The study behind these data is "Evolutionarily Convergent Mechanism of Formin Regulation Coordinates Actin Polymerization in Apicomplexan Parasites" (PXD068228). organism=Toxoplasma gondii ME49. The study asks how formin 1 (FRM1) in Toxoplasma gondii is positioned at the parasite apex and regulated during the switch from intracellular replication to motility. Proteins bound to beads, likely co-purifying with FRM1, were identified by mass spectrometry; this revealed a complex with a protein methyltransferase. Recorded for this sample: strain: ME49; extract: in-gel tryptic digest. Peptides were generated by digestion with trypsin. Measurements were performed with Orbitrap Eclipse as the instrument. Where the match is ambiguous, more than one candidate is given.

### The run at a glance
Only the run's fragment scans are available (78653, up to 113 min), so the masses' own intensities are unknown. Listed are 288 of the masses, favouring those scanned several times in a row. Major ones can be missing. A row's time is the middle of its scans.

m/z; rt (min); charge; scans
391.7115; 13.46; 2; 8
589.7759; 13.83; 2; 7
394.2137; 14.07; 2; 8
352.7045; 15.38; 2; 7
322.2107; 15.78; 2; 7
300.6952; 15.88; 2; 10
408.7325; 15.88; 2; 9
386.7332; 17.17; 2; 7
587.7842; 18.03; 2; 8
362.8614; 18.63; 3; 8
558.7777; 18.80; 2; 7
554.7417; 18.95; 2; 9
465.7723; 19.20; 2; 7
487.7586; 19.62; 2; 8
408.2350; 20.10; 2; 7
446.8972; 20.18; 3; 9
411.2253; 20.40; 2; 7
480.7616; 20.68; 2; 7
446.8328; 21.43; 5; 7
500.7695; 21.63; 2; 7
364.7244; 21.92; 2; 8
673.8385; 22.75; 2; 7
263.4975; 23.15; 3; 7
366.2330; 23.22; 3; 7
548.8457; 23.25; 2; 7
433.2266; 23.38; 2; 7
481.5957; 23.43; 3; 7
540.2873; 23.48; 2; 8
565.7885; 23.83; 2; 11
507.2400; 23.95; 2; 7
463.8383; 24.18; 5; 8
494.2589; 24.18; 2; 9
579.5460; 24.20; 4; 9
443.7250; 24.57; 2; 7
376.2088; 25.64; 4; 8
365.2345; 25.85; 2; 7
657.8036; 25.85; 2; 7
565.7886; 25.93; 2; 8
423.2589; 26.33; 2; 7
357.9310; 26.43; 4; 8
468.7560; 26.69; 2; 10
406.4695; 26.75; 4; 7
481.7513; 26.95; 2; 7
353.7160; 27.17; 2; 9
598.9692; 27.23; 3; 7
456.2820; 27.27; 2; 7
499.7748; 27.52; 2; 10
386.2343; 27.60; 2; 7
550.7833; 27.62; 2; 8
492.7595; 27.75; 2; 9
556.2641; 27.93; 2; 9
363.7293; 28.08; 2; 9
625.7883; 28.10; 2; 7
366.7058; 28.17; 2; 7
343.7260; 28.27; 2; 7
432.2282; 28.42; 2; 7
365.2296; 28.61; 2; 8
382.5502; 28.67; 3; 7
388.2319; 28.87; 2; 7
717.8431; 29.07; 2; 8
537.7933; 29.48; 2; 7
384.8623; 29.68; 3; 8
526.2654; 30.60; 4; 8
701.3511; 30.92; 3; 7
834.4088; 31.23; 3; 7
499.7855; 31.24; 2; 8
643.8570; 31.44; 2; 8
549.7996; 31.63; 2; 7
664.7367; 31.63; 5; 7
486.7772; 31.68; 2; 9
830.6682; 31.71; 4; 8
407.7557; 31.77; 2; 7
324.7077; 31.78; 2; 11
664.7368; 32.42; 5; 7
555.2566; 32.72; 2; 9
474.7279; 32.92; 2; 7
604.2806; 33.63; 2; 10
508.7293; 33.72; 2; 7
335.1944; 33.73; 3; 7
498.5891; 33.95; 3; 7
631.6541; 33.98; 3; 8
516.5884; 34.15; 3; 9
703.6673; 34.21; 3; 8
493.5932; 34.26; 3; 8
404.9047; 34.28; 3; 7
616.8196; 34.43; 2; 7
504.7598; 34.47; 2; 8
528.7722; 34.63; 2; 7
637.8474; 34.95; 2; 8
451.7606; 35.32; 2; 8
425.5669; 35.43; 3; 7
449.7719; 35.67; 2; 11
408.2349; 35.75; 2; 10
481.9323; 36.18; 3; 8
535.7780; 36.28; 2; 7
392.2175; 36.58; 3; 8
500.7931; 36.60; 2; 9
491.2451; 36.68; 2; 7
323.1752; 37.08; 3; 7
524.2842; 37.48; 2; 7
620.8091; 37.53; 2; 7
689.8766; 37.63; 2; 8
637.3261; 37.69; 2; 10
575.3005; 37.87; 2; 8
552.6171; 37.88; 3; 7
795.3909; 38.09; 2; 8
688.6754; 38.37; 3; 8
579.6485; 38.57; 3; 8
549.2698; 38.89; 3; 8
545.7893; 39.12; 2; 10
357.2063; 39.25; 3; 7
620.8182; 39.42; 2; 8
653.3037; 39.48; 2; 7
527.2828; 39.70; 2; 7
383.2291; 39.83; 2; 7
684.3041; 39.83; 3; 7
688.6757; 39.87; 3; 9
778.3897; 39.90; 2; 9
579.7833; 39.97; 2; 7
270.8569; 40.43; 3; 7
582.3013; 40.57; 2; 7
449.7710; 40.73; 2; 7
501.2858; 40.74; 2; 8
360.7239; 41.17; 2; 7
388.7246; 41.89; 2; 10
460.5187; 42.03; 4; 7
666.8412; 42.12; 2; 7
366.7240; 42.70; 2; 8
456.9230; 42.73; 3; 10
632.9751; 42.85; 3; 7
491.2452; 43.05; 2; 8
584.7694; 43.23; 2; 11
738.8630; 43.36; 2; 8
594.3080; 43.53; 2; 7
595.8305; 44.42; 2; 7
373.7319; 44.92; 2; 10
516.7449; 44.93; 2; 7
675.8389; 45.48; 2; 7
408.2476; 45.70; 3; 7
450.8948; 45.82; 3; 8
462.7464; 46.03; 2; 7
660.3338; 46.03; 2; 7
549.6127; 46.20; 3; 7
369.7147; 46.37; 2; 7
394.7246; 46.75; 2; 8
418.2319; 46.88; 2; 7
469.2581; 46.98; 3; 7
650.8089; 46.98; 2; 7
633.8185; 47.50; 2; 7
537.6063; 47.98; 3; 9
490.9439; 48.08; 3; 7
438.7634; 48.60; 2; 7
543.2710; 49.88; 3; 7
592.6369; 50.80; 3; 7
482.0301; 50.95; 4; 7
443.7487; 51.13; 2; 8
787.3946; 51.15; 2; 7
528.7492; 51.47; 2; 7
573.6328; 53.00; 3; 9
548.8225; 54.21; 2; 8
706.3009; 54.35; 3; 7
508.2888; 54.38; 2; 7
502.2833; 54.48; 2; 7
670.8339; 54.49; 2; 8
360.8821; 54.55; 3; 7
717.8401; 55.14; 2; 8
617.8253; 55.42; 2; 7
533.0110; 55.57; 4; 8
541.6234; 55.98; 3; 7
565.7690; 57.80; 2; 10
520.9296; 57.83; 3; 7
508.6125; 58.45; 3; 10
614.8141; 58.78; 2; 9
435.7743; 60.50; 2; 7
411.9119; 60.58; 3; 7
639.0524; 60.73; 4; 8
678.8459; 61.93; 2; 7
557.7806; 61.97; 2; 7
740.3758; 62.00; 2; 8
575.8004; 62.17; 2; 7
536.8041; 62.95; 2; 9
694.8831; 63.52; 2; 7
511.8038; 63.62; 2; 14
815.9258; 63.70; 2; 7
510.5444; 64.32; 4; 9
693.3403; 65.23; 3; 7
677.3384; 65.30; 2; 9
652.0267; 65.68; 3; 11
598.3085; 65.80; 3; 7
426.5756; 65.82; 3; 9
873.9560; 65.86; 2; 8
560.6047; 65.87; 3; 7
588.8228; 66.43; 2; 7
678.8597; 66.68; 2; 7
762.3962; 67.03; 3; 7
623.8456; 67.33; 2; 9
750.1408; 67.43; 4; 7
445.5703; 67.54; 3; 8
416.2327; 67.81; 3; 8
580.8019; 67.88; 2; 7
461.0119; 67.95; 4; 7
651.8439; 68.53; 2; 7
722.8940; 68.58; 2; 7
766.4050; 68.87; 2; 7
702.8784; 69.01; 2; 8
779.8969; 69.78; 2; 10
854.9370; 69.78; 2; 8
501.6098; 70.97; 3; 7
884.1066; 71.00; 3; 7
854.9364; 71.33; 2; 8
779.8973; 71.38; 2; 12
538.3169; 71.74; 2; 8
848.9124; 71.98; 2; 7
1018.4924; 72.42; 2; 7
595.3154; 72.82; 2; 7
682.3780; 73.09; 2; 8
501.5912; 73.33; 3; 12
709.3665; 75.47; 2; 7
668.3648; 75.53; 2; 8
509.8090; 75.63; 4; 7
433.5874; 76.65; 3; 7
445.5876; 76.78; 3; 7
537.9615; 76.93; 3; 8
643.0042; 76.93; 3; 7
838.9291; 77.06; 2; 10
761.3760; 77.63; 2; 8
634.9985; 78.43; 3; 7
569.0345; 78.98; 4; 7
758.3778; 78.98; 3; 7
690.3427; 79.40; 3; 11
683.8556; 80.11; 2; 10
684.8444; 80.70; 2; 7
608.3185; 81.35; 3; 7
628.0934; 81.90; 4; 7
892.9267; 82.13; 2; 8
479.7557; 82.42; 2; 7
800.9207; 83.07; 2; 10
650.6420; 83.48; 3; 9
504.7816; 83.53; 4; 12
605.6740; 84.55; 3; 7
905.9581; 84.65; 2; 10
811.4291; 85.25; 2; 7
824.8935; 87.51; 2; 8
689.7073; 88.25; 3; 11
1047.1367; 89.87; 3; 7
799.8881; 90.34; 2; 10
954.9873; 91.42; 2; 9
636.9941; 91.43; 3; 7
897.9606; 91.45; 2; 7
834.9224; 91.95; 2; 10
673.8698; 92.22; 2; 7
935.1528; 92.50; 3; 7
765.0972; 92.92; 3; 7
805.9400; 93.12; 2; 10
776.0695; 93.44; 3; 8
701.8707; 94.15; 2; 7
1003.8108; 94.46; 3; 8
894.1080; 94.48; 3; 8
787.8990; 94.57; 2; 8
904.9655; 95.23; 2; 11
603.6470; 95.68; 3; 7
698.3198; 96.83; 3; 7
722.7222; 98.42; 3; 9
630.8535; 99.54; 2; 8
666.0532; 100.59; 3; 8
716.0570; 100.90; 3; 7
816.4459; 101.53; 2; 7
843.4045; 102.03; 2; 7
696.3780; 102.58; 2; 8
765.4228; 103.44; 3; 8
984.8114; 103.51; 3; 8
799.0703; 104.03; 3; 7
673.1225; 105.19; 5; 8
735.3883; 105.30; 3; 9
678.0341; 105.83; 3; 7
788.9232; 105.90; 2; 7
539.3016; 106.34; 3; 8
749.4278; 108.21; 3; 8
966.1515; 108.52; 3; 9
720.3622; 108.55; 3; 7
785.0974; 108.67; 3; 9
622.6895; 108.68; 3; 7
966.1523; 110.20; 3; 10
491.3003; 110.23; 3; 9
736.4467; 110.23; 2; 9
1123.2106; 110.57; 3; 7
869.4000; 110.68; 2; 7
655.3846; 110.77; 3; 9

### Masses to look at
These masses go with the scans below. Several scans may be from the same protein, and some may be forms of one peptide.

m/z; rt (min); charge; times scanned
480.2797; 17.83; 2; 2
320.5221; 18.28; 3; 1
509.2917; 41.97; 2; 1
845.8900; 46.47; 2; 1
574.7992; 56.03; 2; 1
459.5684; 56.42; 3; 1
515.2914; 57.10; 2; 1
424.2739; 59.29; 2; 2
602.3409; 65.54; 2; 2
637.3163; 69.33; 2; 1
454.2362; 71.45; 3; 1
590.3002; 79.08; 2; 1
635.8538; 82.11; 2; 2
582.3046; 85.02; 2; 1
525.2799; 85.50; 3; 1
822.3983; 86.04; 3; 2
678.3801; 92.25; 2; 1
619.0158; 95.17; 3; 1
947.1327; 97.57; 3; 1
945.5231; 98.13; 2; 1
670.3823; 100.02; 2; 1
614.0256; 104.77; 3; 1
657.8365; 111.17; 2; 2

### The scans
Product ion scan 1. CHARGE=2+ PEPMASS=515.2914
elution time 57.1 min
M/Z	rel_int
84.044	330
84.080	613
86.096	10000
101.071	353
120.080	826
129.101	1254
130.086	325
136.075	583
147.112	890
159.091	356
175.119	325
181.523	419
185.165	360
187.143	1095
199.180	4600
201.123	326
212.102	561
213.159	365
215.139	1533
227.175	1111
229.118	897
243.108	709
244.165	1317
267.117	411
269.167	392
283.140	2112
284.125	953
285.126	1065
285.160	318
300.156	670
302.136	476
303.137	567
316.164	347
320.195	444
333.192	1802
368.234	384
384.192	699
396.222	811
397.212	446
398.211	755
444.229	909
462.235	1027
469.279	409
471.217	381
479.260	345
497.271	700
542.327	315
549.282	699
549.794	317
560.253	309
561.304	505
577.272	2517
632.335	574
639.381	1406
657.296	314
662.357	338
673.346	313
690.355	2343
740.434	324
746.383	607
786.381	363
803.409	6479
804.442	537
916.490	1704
Rank 1: LLGNAVEWK (0.99)
Labelled peaks:
84.04,E-H2O immonium
84.08,K-NH3 immonium
86.10,L/I immonium
129.10,y1-H2O
130.09,y1-NH3
147.11,y1
159.09,W immonium
199.18,a2
201.12,VE-CO internal
227.18,b2
229.12,VE internal
243.11,GNA internal
300.16,AVE internal
316.16,y2-NH3
333.19,y2
444.23,y3-H2O
462.24,y3
469.28,b5
561.30,y4
632.34,y5
746.38,y6
786.38,y7-NH3
803.41,y7
916.49,y8

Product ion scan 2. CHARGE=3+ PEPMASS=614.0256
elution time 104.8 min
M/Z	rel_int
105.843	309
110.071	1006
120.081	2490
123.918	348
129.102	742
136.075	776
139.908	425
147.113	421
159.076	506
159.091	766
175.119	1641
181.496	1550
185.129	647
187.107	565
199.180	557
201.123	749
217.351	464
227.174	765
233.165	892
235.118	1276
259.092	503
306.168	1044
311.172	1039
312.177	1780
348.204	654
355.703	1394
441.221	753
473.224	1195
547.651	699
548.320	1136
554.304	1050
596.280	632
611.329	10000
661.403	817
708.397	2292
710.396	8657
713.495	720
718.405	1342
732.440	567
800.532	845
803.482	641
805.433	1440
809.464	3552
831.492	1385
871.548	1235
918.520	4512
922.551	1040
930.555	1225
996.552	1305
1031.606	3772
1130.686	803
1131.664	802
Rank 1: LSPHLLWALVVGLEHR (0.99)
Labelled peaks:
110.07,H immonium
159.09,W immonium
175.12,y1
185.13,AL internal
199.18,LL-CO internal
201.12,b2
227.17,LL internal
235.12,PH internal
306.17,y5^2+
312.18,y2
348.20,PHL internal
355.70,y6^2+
441.22,y3
548.32,b5
554.30,y4
611.33,y5
661.40,b6
710.40,y6
718.41,PHLLWA internal
809.46,y7
918.52,b8
922.55,y8
1031.61,b9
1130.69,b10

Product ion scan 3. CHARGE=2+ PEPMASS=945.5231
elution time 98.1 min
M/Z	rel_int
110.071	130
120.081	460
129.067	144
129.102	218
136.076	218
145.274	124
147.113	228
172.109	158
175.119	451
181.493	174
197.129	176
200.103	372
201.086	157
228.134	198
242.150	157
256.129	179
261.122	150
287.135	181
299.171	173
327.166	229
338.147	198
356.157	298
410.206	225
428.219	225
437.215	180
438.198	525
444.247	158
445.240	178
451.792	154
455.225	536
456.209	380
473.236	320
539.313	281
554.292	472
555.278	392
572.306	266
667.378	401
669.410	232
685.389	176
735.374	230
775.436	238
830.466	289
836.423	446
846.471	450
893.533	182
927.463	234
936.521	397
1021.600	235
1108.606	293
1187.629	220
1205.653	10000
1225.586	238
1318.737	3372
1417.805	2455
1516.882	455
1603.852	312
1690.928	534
Rank 1: QASSVVLPYVASVAETIR (0.99)
Labelled peaks:
136.08,Y immonium
172.11,a2
175.12,y1
200.10,b2
201.09,AE internal
261.12,PY internal
287.14,b3
356.16,b4-H2O
445.24,a5
455.23,b5-H2O
456.21,b5-NH3
473.24,b5
554.29,b6-H2O
555.28,b6-NH3
572.31,b6
667.38,b7-H2O
685.39,b7
775.44,y7
846.47,y8
936.52,parent-H2O^2+
1108.61,y10
1205.65,y11
1318.74,y12
1417.81,y13
1516.88,y14
1690.93,y16

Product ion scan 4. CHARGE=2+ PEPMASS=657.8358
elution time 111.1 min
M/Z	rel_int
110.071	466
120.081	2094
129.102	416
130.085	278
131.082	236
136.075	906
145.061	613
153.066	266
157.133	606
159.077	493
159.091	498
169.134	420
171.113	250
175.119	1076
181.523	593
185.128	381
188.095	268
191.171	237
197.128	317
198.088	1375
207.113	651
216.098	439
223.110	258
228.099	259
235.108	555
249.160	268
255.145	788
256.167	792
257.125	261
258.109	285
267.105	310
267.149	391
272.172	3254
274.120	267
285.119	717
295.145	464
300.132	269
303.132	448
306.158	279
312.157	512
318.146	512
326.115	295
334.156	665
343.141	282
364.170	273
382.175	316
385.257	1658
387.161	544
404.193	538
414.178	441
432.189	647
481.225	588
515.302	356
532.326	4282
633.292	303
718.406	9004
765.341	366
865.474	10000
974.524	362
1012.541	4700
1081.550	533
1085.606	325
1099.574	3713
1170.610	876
Rank 1: GSASFFWFLPR (0.99)
Labelled peaks:
120.08,F immonium
131.08,SA-CO internal
145.06,b2
159.08,SA internal
159.09,W immonium
175.12,y1
198.09,b3-H2O
207.11,SF-CO internal
216.10,b3
235.11,SF internal
255.15,y2-NH3
267.15,FF-CO internal
272.17,y2
285.12,b4-H2O
295.15,FF internal
303.13,b4
306.16,FW-CO internal
334.16,FW internal
382.18,SFF internal
385.26,y3
432.19,b5-H2O
481.23,FFW internal
515.30,y4-NH3
532.33,y4
718.41,y5
765.34,b7-H2O
865.47,y6
1012.54,y7
1099.57,y8
1170.61,y9

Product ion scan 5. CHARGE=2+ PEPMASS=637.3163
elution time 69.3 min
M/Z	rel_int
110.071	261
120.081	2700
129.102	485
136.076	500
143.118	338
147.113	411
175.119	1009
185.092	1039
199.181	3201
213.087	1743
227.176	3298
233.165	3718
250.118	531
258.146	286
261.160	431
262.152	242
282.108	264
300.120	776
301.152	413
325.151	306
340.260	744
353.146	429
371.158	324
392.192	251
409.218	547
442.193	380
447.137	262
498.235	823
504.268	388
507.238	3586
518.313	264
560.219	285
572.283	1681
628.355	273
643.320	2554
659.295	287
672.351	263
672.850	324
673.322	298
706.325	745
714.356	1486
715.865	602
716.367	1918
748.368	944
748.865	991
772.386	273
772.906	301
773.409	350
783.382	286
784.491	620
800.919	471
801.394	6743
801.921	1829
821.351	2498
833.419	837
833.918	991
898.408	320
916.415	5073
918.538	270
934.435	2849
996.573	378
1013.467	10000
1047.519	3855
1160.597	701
Rank 1: FLPDSAAYFSR (0.99)
Labelled peaks:
120.08,F immonium
136.08,Y immonium
175.12,y1
185.09,PD-CO internal
213.09,PD internal
233.17,a2
261.16,b2
262.15,y2
282.11,PDS-H2O internal
300.12,PDS internal
371.16,PDSA internal
392.19,y3-NH3
409.22,y3
442.19,PDSAA internal
498.24,y9-H2O^2+
507.24,y9^2+
572.28,y4
643.32,y5
714.36,y6
783.38,y7-H2O
801.39,y7
898.41,y8-H2O
916.42,y8
1013.47,y9

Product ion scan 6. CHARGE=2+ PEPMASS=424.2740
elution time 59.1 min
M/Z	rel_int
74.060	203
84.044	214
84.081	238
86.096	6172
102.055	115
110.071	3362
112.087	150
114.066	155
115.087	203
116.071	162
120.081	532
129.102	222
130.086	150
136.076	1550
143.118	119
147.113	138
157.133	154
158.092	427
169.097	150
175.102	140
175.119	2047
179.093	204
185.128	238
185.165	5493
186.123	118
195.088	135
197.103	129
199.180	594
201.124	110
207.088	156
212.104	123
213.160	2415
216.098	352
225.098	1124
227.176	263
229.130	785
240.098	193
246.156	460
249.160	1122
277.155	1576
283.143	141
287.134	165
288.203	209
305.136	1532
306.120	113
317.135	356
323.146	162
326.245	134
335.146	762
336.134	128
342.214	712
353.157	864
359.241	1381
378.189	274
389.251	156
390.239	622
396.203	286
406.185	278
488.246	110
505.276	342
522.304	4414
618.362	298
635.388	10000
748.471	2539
Rank 1: VLLYLAR (0.99)
Labelled peaks:
86.10,L/I immonium
112.09,R-NH3 immonium
136.08,Y immonium
157.13,LA-CO internal
158.09,y1-NH3
175.12,y1
185.13,LA internal
185.17,a2
199.18,LL-CO internal
213.16,b2
227.18,LL internal
229.13,y2-NH3
246.16,y2
249.16,LY-CO internal
277.16,LY internal
326.25,b3
342.21,y3-NH3
359.24,y3
390.24,LLY internal
505.28,y4-NH3
522.30,y4
618.36,y5-NH3
635.39,y5
748.47,y6

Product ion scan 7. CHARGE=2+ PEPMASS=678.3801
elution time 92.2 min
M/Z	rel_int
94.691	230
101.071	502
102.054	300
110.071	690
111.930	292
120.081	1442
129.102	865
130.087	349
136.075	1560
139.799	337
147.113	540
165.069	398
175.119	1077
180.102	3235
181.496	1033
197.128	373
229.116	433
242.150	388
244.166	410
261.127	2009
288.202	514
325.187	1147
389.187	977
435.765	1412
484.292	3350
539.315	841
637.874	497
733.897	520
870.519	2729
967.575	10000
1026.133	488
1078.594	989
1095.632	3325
Rank 1: LM(+15.99)QPPWLSVLR (0.99)
Labelled peaks:
101.07,Q immonium
175.12,y1
197.13,b2-CH4SO
261.13,b2
288.20,y2
325.19,b3-CH4SO
389.19,b3
435.77,y7^2+
484.29,y8^2+
539.32,y9-H2O^2+
870.52,y7
967.58,y8
1095.63,y9

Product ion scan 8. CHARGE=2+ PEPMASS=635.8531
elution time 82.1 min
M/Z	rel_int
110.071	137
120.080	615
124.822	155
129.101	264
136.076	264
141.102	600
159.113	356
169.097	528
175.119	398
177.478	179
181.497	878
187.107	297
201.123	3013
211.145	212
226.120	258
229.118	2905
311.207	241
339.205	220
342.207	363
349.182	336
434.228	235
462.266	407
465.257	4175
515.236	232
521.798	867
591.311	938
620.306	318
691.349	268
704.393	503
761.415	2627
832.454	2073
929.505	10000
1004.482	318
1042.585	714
Rank 1: DILPAGLELSSR (0.99)
Labelled peaks:
141.10,PA-CO internal
169.10,PA internal
175.12,y1
201.12,a2
211.15,LP internal
226.12,PAG internal
229.12,b2
339.21,LPAG internal
342.21,b3
349.18,y3
462.27,y4
465.26,y9^2+
521.80,y10^2+
591.31,y5
704.39,y6
761.42,y7
832.45,y8
929.51,y9
1042.59,y10

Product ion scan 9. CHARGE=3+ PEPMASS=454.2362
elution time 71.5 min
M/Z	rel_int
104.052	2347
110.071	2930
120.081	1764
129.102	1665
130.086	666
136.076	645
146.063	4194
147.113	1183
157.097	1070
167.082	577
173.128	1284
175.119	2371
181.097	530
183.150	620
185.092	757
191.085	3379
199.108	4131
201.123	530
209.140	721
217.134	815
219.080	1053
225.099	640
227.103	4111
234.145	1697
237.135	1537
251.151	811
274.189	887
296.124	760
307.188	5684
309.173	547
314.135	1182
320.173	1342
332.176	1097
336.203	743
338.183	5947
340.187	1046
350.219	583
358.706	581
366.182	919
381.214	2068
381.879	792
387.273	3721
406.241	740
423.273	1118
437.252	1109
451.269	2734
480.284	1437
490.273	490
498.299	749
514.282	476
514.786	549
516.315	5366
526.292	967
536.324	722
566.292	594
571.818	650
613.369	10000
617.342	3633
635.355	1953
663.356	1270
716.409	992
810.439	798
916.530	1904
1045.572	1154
Rank 1: MSPESIVHVFSK (0.99)
Labelled peaks:
104.05,M immonium
110.07,H immonium
120.08,F immonium
129.10,y1-H2O
130.09,y1-NH3
147.11,y1
191.09,a2
219.08,b2
234.15,y2
296.12,SPE-H2O internal
309.17,y5^2+
314.14,SPE internal
336.20,VHV internal
350.22,IVH internal
358.71,y6^2+
381.21,y3
406.24,y7-H2O^2+
437.25,SIVH internal
480.28,y4
514.28,y9-H2O^2+
514.79,y9-H2O^2+ iso1
526.29,PESIV internal
571.82,y10^2+
617.34,y5
716.41,y6
916.53,y8
1045.57,y9

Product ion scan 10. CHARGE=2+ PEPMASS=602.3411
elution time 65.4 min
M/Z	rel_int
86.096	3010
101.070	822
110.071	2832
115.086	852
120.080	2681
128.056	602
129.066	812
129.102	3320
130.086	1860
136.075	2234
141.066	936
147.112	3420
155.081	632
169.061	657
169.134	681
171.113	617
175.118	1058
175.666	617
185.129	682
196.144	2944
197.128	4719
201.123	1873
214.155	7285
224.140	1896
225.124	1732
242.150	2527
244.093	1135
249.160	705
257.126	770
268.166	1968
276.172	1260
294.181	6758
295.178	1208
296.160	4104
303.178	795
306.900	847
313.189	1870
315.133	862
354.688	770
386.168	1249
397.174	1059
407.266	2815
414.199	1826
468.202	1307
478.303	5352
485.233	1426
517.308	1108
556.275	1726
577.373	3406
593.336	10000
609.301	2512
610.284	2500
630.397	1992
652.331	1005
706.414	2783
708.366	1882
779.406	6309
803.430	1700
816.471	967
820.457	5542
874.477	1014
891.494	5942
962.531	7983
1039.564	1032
Rank 1: QLAANEVAIFK (0.99)
Labelled peaks:
86.10,L/I immonium
101.07,a1
120.08,F immonium
129.10,y1-H2O
130.09,y1-NH3
147.11,y1
171.11,VA internal
185.13,LA internal
214.16,a2
224.14,b2-H2O
225.12,b2-NH3
242.15,b2
244.09,NE internal
257.13,AAN internal
276.17,y2-H2O
294.18,y2
295.18,b3-H2O
296.16,b3-NH3
313.19,b3
315.13,ANE internal
386.17,AANE internal
407.27,y3
414.20,ANEV internal
478.30,y4
577.37,y5
593.34,parent-H2O^2+
609.30,b6-H2O
610.28,b6-NH3
706.41,y6
708.37,b7-H2O
779.41,b8-H2O
803.43,y7-NH3
820.46,y7
891.49,y8
962.53,y9
1039.56,b10-H2O

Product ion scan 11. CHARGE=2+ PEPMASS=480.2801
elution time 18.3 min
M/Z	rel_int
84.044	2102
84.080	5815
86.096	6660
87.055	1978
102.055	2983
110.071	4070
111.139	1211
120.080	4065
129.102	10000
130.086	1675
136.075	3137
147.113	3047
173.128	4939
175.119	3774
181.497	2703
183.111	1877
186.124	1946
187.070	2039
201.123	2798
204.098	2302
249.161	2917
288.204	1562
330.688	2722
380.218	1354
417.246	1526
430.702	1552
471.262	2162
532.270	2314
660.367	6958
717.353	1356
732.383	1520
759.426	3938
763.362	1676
Rank 1: VTVKDELR (0.99)
Labelled peaks:
84.04,E-H2O immonium
84.08,K-NH3 immonium
86.10,L/I immonium
102.06,E immonium
173.13,a2
175.12,y1
183.11,b2-H2O
201.12,b2
288.20,y2
330.69,y5^2+
380.22,y6^2+
417.25,y3
532.27,y4
660.37,y5
759.43,y6

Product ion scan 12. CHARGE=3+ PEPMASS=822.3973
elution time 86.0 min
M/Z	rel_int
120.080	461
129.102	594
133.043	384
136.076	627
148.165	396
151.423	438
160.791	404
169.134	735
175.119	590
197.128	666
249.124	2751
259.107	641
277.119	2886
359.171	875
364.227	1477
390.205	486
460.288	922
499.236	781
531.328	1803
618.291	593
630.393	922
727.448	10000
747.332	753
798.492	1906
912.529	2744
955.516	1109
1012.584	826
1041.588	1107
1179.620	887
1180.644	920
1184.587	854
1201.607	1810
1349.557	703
Rank 1: EFLPFNSATEQC(+57.02)ENAPVASVVR (0.99)
Labelled peaks:
120.08,F immonium
133.04,C(cam) immonium
169.13,PV-CO internal
175.12,y1
197.13,PV internal
249.12,a2
259.11,b2-H2O
277.12,b2
359.17,PFN internal
364.23,y7^2+
390.21,b3
460.29,y4
531.33,y5
618.29,PFNSAT internal
630.39,y6
727.45,y7
798.49,y8
912.53,y9
1041.59,y10
1184.59,y11-NH3
1201.61,y11

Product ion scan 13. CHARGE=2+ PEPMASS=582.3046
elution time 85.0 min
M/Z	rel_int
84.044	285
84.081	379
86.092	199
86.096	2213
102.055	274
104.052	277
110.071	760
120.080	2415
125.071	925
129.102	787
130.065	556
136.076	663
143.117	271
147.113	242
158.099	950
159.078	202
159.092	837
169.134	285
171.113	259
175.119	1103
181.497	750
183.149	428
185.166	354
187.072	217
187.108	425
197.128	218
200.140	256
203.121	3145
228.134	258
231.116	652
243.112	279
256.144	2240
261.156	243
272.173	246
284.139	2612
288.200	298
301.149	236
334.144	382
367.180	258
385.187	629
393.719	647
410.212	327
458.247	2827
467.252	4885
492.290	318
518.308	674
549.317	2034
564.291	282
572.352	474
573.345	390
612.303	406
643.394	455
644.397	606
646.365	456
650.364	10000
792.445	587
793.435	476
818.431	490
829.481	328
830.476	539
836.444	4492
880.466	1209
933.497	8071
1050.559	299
Rank 1: MVPWTGGLFR (0.99)
Labelled peaks:
86.10,L/I immonium
104.05,M immonium
120.08,F immonium
143.12,GL-CO internal
159.08,TG internal
159.09,W immonium
169.13,VP-CO internal
171.11,GL internal
175.12,y1
197.13,VP internal
203.12,a2
228.13,GGL internal
231.12,b2
256.14,PW-CO internal
284.14,PW internal
367.18,PWT-H2O internal
385.19,PWT internal
410.21,y7-NH3^2+
458.25,y8-H2O^2+
467.25,y8^2+
492.29,y4
549.32,y5
650.36,y6
818.43,y7-H2O
836.44,y7
933.50,y8

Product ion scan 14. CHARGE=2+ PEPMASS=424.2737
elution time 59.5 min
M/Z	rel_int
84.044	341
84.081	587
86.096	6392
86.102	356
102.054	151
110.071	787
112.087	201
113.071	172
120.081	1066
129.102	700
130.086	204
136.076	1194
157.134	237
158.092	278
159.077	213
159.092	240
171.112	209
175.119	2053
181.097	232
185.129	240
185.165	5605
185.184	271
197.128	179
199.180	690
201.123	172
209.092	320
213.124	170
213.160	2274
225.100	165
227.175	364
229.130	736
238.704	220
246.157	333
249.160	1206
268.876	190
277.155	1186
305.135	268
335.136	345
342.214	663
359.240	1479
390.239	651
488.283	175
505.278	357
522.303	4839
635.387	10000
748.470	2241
The same precursor as scan 6 and at about the same time. Shared peaks include that scan's b2, y1, y2, y3, y4, y5 and y6.
Rank 1: VLLYLAR (0.99)
Labelled peaks:
86.10,L/I immonium
112.09,R-NH3 immonium
136.08,Y immonium
157.13,LA-CO internal
158.09,y1-NH3
175.12,y1
185.13,LA internal
185.17,a2
199.18,LL-CO internal
213.16,b2
227.18,LL internal
229.13,y2-NH3
246.16,y2
249.16,LY-CO internal
277.16,LY internal
342.21,y3-NH3
359.24,y3
390.24,LLY internal
505.28,y4-NH3
522.30,y4
635.39,y5
748.47,y6

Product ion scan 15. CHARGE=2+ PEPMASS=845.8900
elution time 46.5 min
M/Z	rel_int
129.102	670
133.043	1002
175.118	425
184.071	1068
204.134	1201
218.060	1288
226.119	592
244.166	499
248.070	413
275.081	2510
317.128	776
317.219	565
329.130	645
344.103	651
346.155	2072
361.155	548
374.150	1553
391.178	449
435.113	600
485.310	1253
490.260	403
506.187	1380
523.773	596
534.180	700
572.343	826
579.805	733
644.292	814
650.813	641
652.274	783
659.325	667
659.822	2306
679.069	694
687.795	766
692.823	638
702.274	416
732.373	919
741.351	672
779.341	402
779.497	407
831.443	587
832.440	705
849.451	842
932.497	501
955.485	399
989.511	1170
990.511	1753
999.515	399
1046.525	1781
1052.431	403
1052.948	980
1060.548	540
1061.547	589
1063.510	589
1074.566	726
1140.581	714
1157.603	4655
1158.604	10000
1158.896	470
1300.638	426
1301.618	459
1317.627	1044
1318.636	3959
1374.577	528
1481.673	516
Rank 1: GC(+57.02)GVC(+57.02)PAGTVC(+57.02)SPALGK (0.99)
Labelled peaks:
129.10,y1-H2O
133.04,C(cam) immonium
204.13,y2
218.06,b2
226.12,PAG internal
275.08,b3
317.13,C(+57.02)GV internal
317.22,y3
329.13,C(+57.02)PA internal
346.16,a4
361.16,TVC(+57.02) internal
374.15,b4
485.31,y5
506.19,a5
534.18,b5
572.34,y6
650.81,y13-NH3^2+
659.33,y13^2+
702.27,b7
732.37,y7
831.44,y8
932.50,y9
989.51,y10
1060.55,y11
1061.55,y11 iso1
1140.58,y12-NH3
1157.60,y12
1317.63,y13
1374.58,b14

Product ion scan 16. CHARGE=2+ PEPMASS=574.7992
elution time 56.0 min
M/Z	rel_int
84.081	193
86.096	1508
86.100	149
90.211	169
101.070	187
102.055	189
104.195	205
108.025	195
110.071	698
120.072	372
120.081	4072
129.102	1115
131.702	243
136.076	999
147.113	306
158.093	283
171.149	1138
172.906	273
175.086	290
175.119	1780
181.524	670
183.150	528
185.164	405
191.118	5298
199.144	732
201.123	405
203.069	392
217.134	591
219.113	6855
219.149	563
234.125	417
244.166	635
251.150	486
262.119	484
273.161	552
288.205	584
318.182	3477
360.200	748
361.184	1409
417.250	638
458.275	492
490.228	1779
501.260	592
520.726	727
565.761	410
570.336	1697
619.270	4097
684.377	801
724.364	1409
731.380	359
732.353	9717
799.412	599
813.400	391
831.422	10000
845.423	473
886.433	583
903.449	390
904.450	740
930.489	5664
Rank 1: AFVVLEEGER (0.99)
Labelled peaks:
86.10,L/I immonium
102.06,E immonium
120.08,F immonium
158.09,y1-NH3
171.15,VV-CO internal
175.12,y1
191.12,a2
199.14,VV internal
219.11,b2
318.18,b3
361.18,y3
417.25,b4
490.23,y4
619.27,y5
732.35,y6
831.42,y7
930.49,y8
Another precursor seems to contribute: LHATSVDLSDNPLGQR (3+, m/z 574.96): b2 251.15, y3 360.20, y5 570.34, y6 684.38, b7 724.36, y7 799.41

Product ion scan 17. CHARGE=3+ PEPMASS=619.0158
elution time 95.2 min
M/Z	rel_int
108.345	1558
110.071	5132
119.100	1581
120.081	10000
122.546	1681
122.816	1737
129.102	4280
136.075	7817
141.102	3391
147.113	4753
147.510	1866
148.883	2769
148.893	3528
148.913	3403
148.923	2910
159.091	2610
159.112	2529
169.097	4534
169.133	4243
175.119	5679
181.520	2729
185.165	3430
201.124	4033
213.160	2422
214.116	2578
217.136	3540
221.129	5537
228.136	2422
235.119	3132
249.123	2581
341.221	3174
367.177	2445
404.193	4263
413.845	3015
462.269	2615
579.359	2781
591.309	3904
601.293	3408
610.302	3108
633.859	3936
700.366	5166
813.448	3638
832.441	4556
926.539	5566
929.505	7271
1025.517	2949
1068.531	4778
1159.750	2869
Compared with scan 8, the neutral mass is about 584.33 Da heavier. Recurring here: scan 8's y1, y4, y5, y8 and y9. Moved by the same mass: scan 8's b2 to 813.45 (b7 here), b3 to 926.54 (b8 here).
Rank 1: DVTIRDILPAGLELSSR (0.90)
Labelled peaks:
175.12,y1
462.27,y4
591.31,y5
700.37,b6
813.45,b7
832.44,y8
926.54,b8
929.51,y9

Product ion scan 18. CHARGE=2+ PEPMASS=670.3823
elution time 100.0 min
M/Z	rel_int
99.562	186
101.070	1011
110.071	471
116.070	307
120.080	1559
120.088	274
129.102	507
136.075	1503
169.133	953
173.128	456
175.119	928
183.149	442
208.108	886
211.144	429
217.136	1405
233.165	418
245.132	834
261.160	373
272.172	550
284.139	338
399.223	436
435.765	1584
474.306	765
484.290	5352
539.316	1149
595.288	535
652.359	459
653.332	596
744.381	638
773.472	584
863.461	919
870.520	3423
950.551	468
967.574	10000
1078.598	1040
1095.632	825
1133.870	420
Against scan 7, the neutral mass is about 16.00 Da lighter. Shared peaks include that scan's y1, y7, y7^2+, y8, y8^2+ and y9. Shifted by that mass: that scan's b2 to 245.13.
Rank 1: LMQPPWLSVLR (0.99)
Labelled peaks:
101.07,Q immonium
175.12,y1
217.14,a2
245.13,b2
284.14,PW internal
435.77,y7^2+
474.31,y4
484.29,y8^2+
539.32,y9-H2O^2+
773.47,y6
870.52,y7
950.55,y8-NH3
967.57,y8
1078.60,y9-NH3
1095.63,y9

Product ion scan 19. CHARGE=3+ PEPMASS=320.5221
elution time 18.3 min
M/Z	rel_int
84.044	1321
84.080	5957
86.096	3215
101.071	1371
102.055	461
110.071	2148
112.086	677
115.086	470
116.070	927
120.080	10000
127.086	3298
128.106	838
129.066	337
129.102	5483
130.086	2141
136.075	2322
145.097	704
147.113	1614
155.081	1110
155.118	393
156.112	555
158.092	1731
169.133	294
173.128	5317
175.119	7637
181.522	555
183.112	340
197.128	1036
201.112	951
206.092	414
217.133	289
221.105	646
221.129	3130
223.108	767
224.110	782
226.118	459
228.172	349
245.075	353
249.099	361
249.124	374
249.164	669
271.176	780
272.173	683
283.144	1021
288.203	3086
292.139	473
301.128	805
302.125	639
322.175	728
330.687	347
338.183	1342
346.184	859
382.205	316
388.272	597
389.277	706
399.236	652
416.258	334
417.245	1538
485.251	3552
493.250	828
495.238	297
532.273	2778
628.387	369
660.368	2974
Same neutral mass as scan 11, in a different charge state and at about the same time. The peaks in common include that scan's y1, y2, y3, y4, y5 and y5^2+.
Rank 1: VTVKDELR (0.99)
Labelled peaks:
84.04,E-H2O immonium
84.08,K-NH3 immonium
86.10,L/I immonium
102.06,E immonium
112.09,R-NH3 immonium
158.09,y1-NH3
173.13,a2
175.12,y1
183.11,b2-H2O
271.18,y2-NH3
288.20,y2
322.18,y5-NH3^2+
330.69,y5^2+
399.24,y3-H2O
417.25,y3
532.27,y4
660.37,y5

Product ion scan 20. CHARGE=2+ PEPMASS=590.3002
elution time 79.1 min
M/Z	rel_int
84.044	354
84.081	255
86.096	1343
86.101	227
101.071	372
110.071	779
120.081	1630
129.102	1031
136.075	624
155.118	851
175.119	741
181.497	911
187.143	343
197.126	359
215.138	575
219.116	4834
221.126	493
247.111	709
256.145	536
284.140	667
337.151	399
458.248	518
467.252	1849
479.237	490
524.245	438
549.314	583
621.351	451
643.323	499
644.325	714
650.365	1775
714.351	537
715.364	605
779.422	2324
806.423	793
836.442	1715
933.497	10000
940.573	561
Relative to scan 13, this peptide measures about 15.99 Da heavier. The peaks in common include scan 13's y1, y5, y6, y7, y8 and y8^2+. Moved by the same mass: that scan's b2 to 247.11.
Rank 1: M(+15.99)VPWTGGLFR (0.99)
Labelled peaks:
86.10,L/I immonium
120.08,F immonium
175.12,y1
219.12,a2
247.11,b2
256.15,PW-CO internal
284.14,PW internal
458.25,y8-H2O^2+
467.25,y8^2+
549.31,y5
650.37,y6
836.44,y7
933.50,y8

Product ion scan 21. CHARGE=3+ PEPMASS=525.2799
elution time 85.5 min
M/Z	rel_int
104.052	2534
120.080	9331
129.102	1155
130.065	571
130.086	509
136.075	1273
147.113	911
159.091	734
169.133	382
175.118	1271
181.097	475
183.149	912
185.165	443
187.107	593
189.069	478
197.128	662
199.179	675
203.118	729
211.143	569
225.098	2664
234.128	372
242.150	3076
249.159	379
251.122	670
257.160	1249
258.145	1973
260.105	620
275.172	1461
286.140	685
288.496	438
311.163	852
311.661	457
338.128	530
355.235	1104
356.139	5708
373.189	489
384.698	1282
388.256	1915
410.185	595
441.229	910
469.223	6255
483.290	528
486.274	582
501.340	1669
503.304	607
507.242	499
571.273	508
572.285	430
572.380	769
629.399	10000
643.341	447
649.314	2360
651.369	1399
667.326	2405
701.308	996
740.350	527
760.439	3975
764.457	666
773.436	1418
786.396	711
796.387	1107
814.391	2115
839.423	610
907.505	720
Rank 1: SHMLPTFMGALLQK (0.99)
Labelled peaks:
104.05,M immonium
120.08,F immonium
129.10,y1-H2O
130.09,y1-NH3
147.11,y1
183.15,LP-CO internal
189.07,MG internal
211.14,LP internal
225.10,b2
242.15,LQ internal
257.16,y2-H2O
258.15,y2-NH3
260.11,MGA internal
275.17,y2
338.13,b3-H2O
355.24,LLQ internal
356.14,b3
373.19,MGAL internal
388.26,y3
441.23,a4
469.22,b4
501.34,y4
572.38,y5
629.40,y6
649.31,b6-H2O
667.33,b6
760.44,y7
786.40,a7
796.39,b7-H2O
814.39,b7
907.51,y8

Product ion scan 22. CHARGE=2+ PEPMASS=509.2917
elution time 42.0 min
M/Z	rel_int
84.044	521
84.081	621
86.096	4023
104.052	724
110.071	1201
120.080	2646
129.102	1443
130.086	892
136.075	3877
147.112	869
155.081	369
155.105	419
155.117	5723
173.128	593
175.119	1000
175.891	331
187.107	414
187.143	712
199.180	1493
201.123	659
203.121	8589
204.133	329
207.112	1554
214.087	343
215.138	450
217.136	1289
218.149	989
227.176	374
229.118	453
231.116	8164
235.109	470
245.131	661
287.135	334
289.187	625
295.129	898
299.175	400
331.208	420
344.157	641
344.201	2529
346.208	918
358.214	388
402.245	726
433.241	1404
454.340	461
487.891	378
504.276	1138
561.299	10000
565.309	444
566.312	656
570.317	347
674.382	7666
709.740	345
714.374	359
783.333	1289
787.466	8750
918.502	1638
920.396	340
Rank 1: VMLLGASGAAK (0.99)
Labelled peaks:
84.08,K-NH3 immonium
86.10,L/I immonium
104.05,M immonium
129.10,y1-H2O
130.09,y1-NH3
147.11,y1
199.18,LL-CO internal
201.12,y2-NH3
203.12,a2
217.14,ML-CO internal
218.15,y2
227.18,LL internal
231.12,b2
245.13,ML internal
287.14,ASGA internal
289.19,y3
344.20,b3
346.21,y4
358.21,MLL internal
433.24,y5
504.28,y6
561.30,y7
674.38,y8
787.47,y9
918.50,y10

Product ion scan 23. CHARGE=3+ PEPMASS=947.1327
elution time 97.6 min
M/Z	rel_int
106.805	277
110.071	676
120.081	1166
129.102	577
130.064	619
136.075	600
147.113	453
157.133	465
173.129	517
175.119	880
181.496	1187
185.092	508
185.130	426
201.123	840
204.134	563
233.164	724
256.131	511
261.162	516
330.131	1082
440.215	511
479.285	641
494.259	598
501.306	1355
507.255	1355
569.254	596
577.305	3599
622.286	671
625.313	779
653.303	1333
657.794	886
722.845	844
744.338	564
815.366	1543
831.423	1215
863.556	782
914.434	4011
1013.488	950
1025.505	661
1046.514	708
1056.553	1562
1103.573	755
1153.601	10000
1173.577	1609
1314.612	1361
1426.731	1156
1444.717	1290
Rank 1: DPSM(+15.99)SPLAVVDDAVSSVPPSSHFPTVGK (0.85); else something else (0.15)
Labelled peaks:
110.07,H immonium
120.08,F immonium
129.10,y1-H2O
147.11,y1
157.13,LA-CO internal
173.13,TV-CO internal
185.09,a2
185.13,LA internal
201.12,TV internal
204.13,y2
330.13,VDD internal
501.31,y5
577.31,y11^2+
653.30,PPSSHF internal
744.34,b7
815.37,b8
914.43,b9
1013.49,b10
1056.55,y10
1153.60,y11
1314.61,b13
1426.73,y14

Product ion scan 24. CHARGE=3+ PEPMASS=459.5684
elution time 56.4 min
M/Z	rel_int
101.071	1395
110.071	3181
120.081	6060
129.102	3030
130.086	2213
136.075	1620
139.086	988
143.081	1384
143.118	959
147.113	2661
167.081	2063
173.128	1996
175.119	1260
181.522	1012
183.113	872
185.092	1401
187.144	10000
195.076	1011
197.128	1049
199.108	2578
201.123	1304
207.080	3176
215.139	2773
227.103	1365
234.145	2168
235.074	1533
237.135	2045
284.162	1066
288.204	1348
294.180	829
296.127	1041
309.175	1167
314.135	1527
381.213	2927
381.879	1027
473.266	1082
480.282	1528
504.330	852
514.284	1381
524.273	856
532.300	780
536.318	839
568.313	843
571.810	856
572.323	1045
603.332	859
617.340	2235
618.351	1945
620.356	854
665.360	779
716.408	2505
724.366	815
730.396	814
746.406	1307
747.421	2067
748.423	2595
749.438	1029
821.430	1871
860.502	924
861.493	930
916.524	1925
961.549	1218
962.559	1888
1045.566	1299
Relative to scan 9, this peptide measures about 16.00 Da heavier. Recurring here: that scan's y3, y4, y5, y5^2+, y6, y8, y9 and y10^2+. Shifted by that mass: that scan's b2 to 235.07.
Rank 1: M(+15.99)SPESIVHVFSK (0.99)
Labelled peaks:
110.07,H immonium
120.08,F immonium
129.10,y1-H2O
130.09,y1-NH3
147.11,y1
207.08,a2
234.15,y2
235.07,b2
309.18,y5^2+
314.14,SPE internal
381.21,y3
480.28,y4
514.28,y9-H2O^2+
571.81,y10^2+
617.34,y5
716.41,y6
916.52,y8
1045.57,y9

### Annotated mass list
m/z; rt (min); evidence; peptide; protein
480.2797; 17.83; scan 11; VTVKDELR; Bacterial alpha-2-macroglobulin MG10 domain-containing protein (A0A125YHY7)
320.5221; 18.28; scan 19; VTVKDELR; Bacterial alpha-2-macroglobulin MG10 domain-containing protein (A0A125YHY7)
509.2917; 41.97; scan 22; VMLLGASGAAK; Bacterial alpha-2-macroglobulin MG10 domain-containing protein (A0A125YHY7)
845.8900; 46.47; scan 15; GC(+57.02)GVC(+57.02)PAGTVC(+57.02)SPALGK; Bacterial alpha-2-macroglobulin MG10 domain-containing protein (A0A125YHY7)
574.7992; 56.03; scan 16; AFVVLEEGER; Bacterial alpha-2-macroglobulin MG10 domain-containing protein (A0A125YHY7)
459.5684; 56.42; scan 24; M(+15.99)SPESIVHVFSK; Bacterial alpha-2-macroglobulin MG10 domain-containing protein (A0A125YHY7)
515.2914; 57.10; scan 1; LLGNAVEWK; Bacterial alpha-2-macroglobulin MG10 domain-containing protein (A0A125YHY7)
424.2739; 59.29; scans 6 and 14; VLLYLAR; Bacterial alpha-2-macroglobulin MG10 domain-containing protein (A0A125YHY7)
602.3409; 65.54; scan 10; QLAANEVAIFK; Bacterial alpha-2-macroglobulin MG10 domain-containing protein (A0A125YHY7)
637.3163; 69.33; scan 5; FLPDSAAYFSR; Bacterial alpha-2-macroglobulin MG10 domain-containing protein (A0A125YHY7)
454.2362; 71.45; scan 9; MSPESIVHVFSK; Bacterial alpha-2-macroglobulin MG10 domain-containing protein (A0A125YHY7)
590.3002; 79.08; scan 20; M(+15.99)VPWTGGLFR; Bacterial alpha-2-macroglobulin MG10 domain-containing protein (A0A125YHY7)
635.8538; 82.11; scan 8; DILPAGLELSSR; Bacterial alpha-2-macroglobulin MG10 domain-containing protein (A0A125YHY7)
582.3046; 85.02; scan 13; MVPWTGGLFR; Bacterial alpha-2-macroglobulin MG10 domain-containing protein (A0A125YHY7)
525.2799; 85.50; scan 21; SHMLPTFMGALLQK; Bacterial alpha-2-macroglobulin MG10 domain-containing protein (A0A125YHY7)
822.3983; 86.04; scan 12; EFLPFNSATEQC(+57.02)ENAPVASVVR; Bacterial alpha-2-macroglobulin MG10 domain-containing protein (A0A125YHY7)
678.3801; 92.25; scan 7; LM(+15.99)QPPWLSVLR; Bacterial alpha-2-macroglobulin MG10 domain-containing protein (A0A125YHY7)
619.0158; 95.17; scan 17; DVTIRDILPAGLELSSR; Bacterial alpha-2-macroglobulin MG10 domain-containing protein (A0A125YHY7)
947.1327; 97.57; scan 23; DPSM(+15.99)SPLAVVDDAVSSVPPSSHFPTVGK; Bacterial alpha-2-macroglobulin MG10 domain-containing protein (A0A125YHY7)
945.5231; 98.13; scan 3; QASSVVLPYVASVAETIR; Bacterial alpha-2-macroglobulin MG10 domain-containing protein (A0A125YHY7)
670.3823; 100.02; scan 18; LMQPPWLSVLR; Bacterial alpha-2-macroglobulin MG10 domain-containing protein (A0A125YHY7)
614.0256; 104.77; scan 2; LSPHLLWALVVGLEHR; Bacterial alpha-2-macroglobulin MG10 domain-containing protein (A0A125YHY7)
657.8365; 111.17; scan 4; GSASFFWFLPR; Bacterial alpha-2-macroglobulin MG10 domain-containing protein (A0A125YHY7)

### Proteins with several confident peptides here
- Scans 1, 2, 3, 4, 5, 6, 7, 8, 9, 10, 11, 12, 13, 14, 15, 16, 17, 18, 19, 20, 21, 22, 23 and 24: 19 peptides of Bacterial alpha-2-macroglobulin MG10 domain-containing protein (TGME49_215910, A0A125YHY7). These scans cover residues 2364-2381, 2507-2522, 2547-2557, 2610-2628, 2640-2649, 2696-2706, 2786-2821, 2831-2883, 2885-2895, 2900-2908, 2960-2970, 2972-2992 and 3010-3026 of its 3029 residues.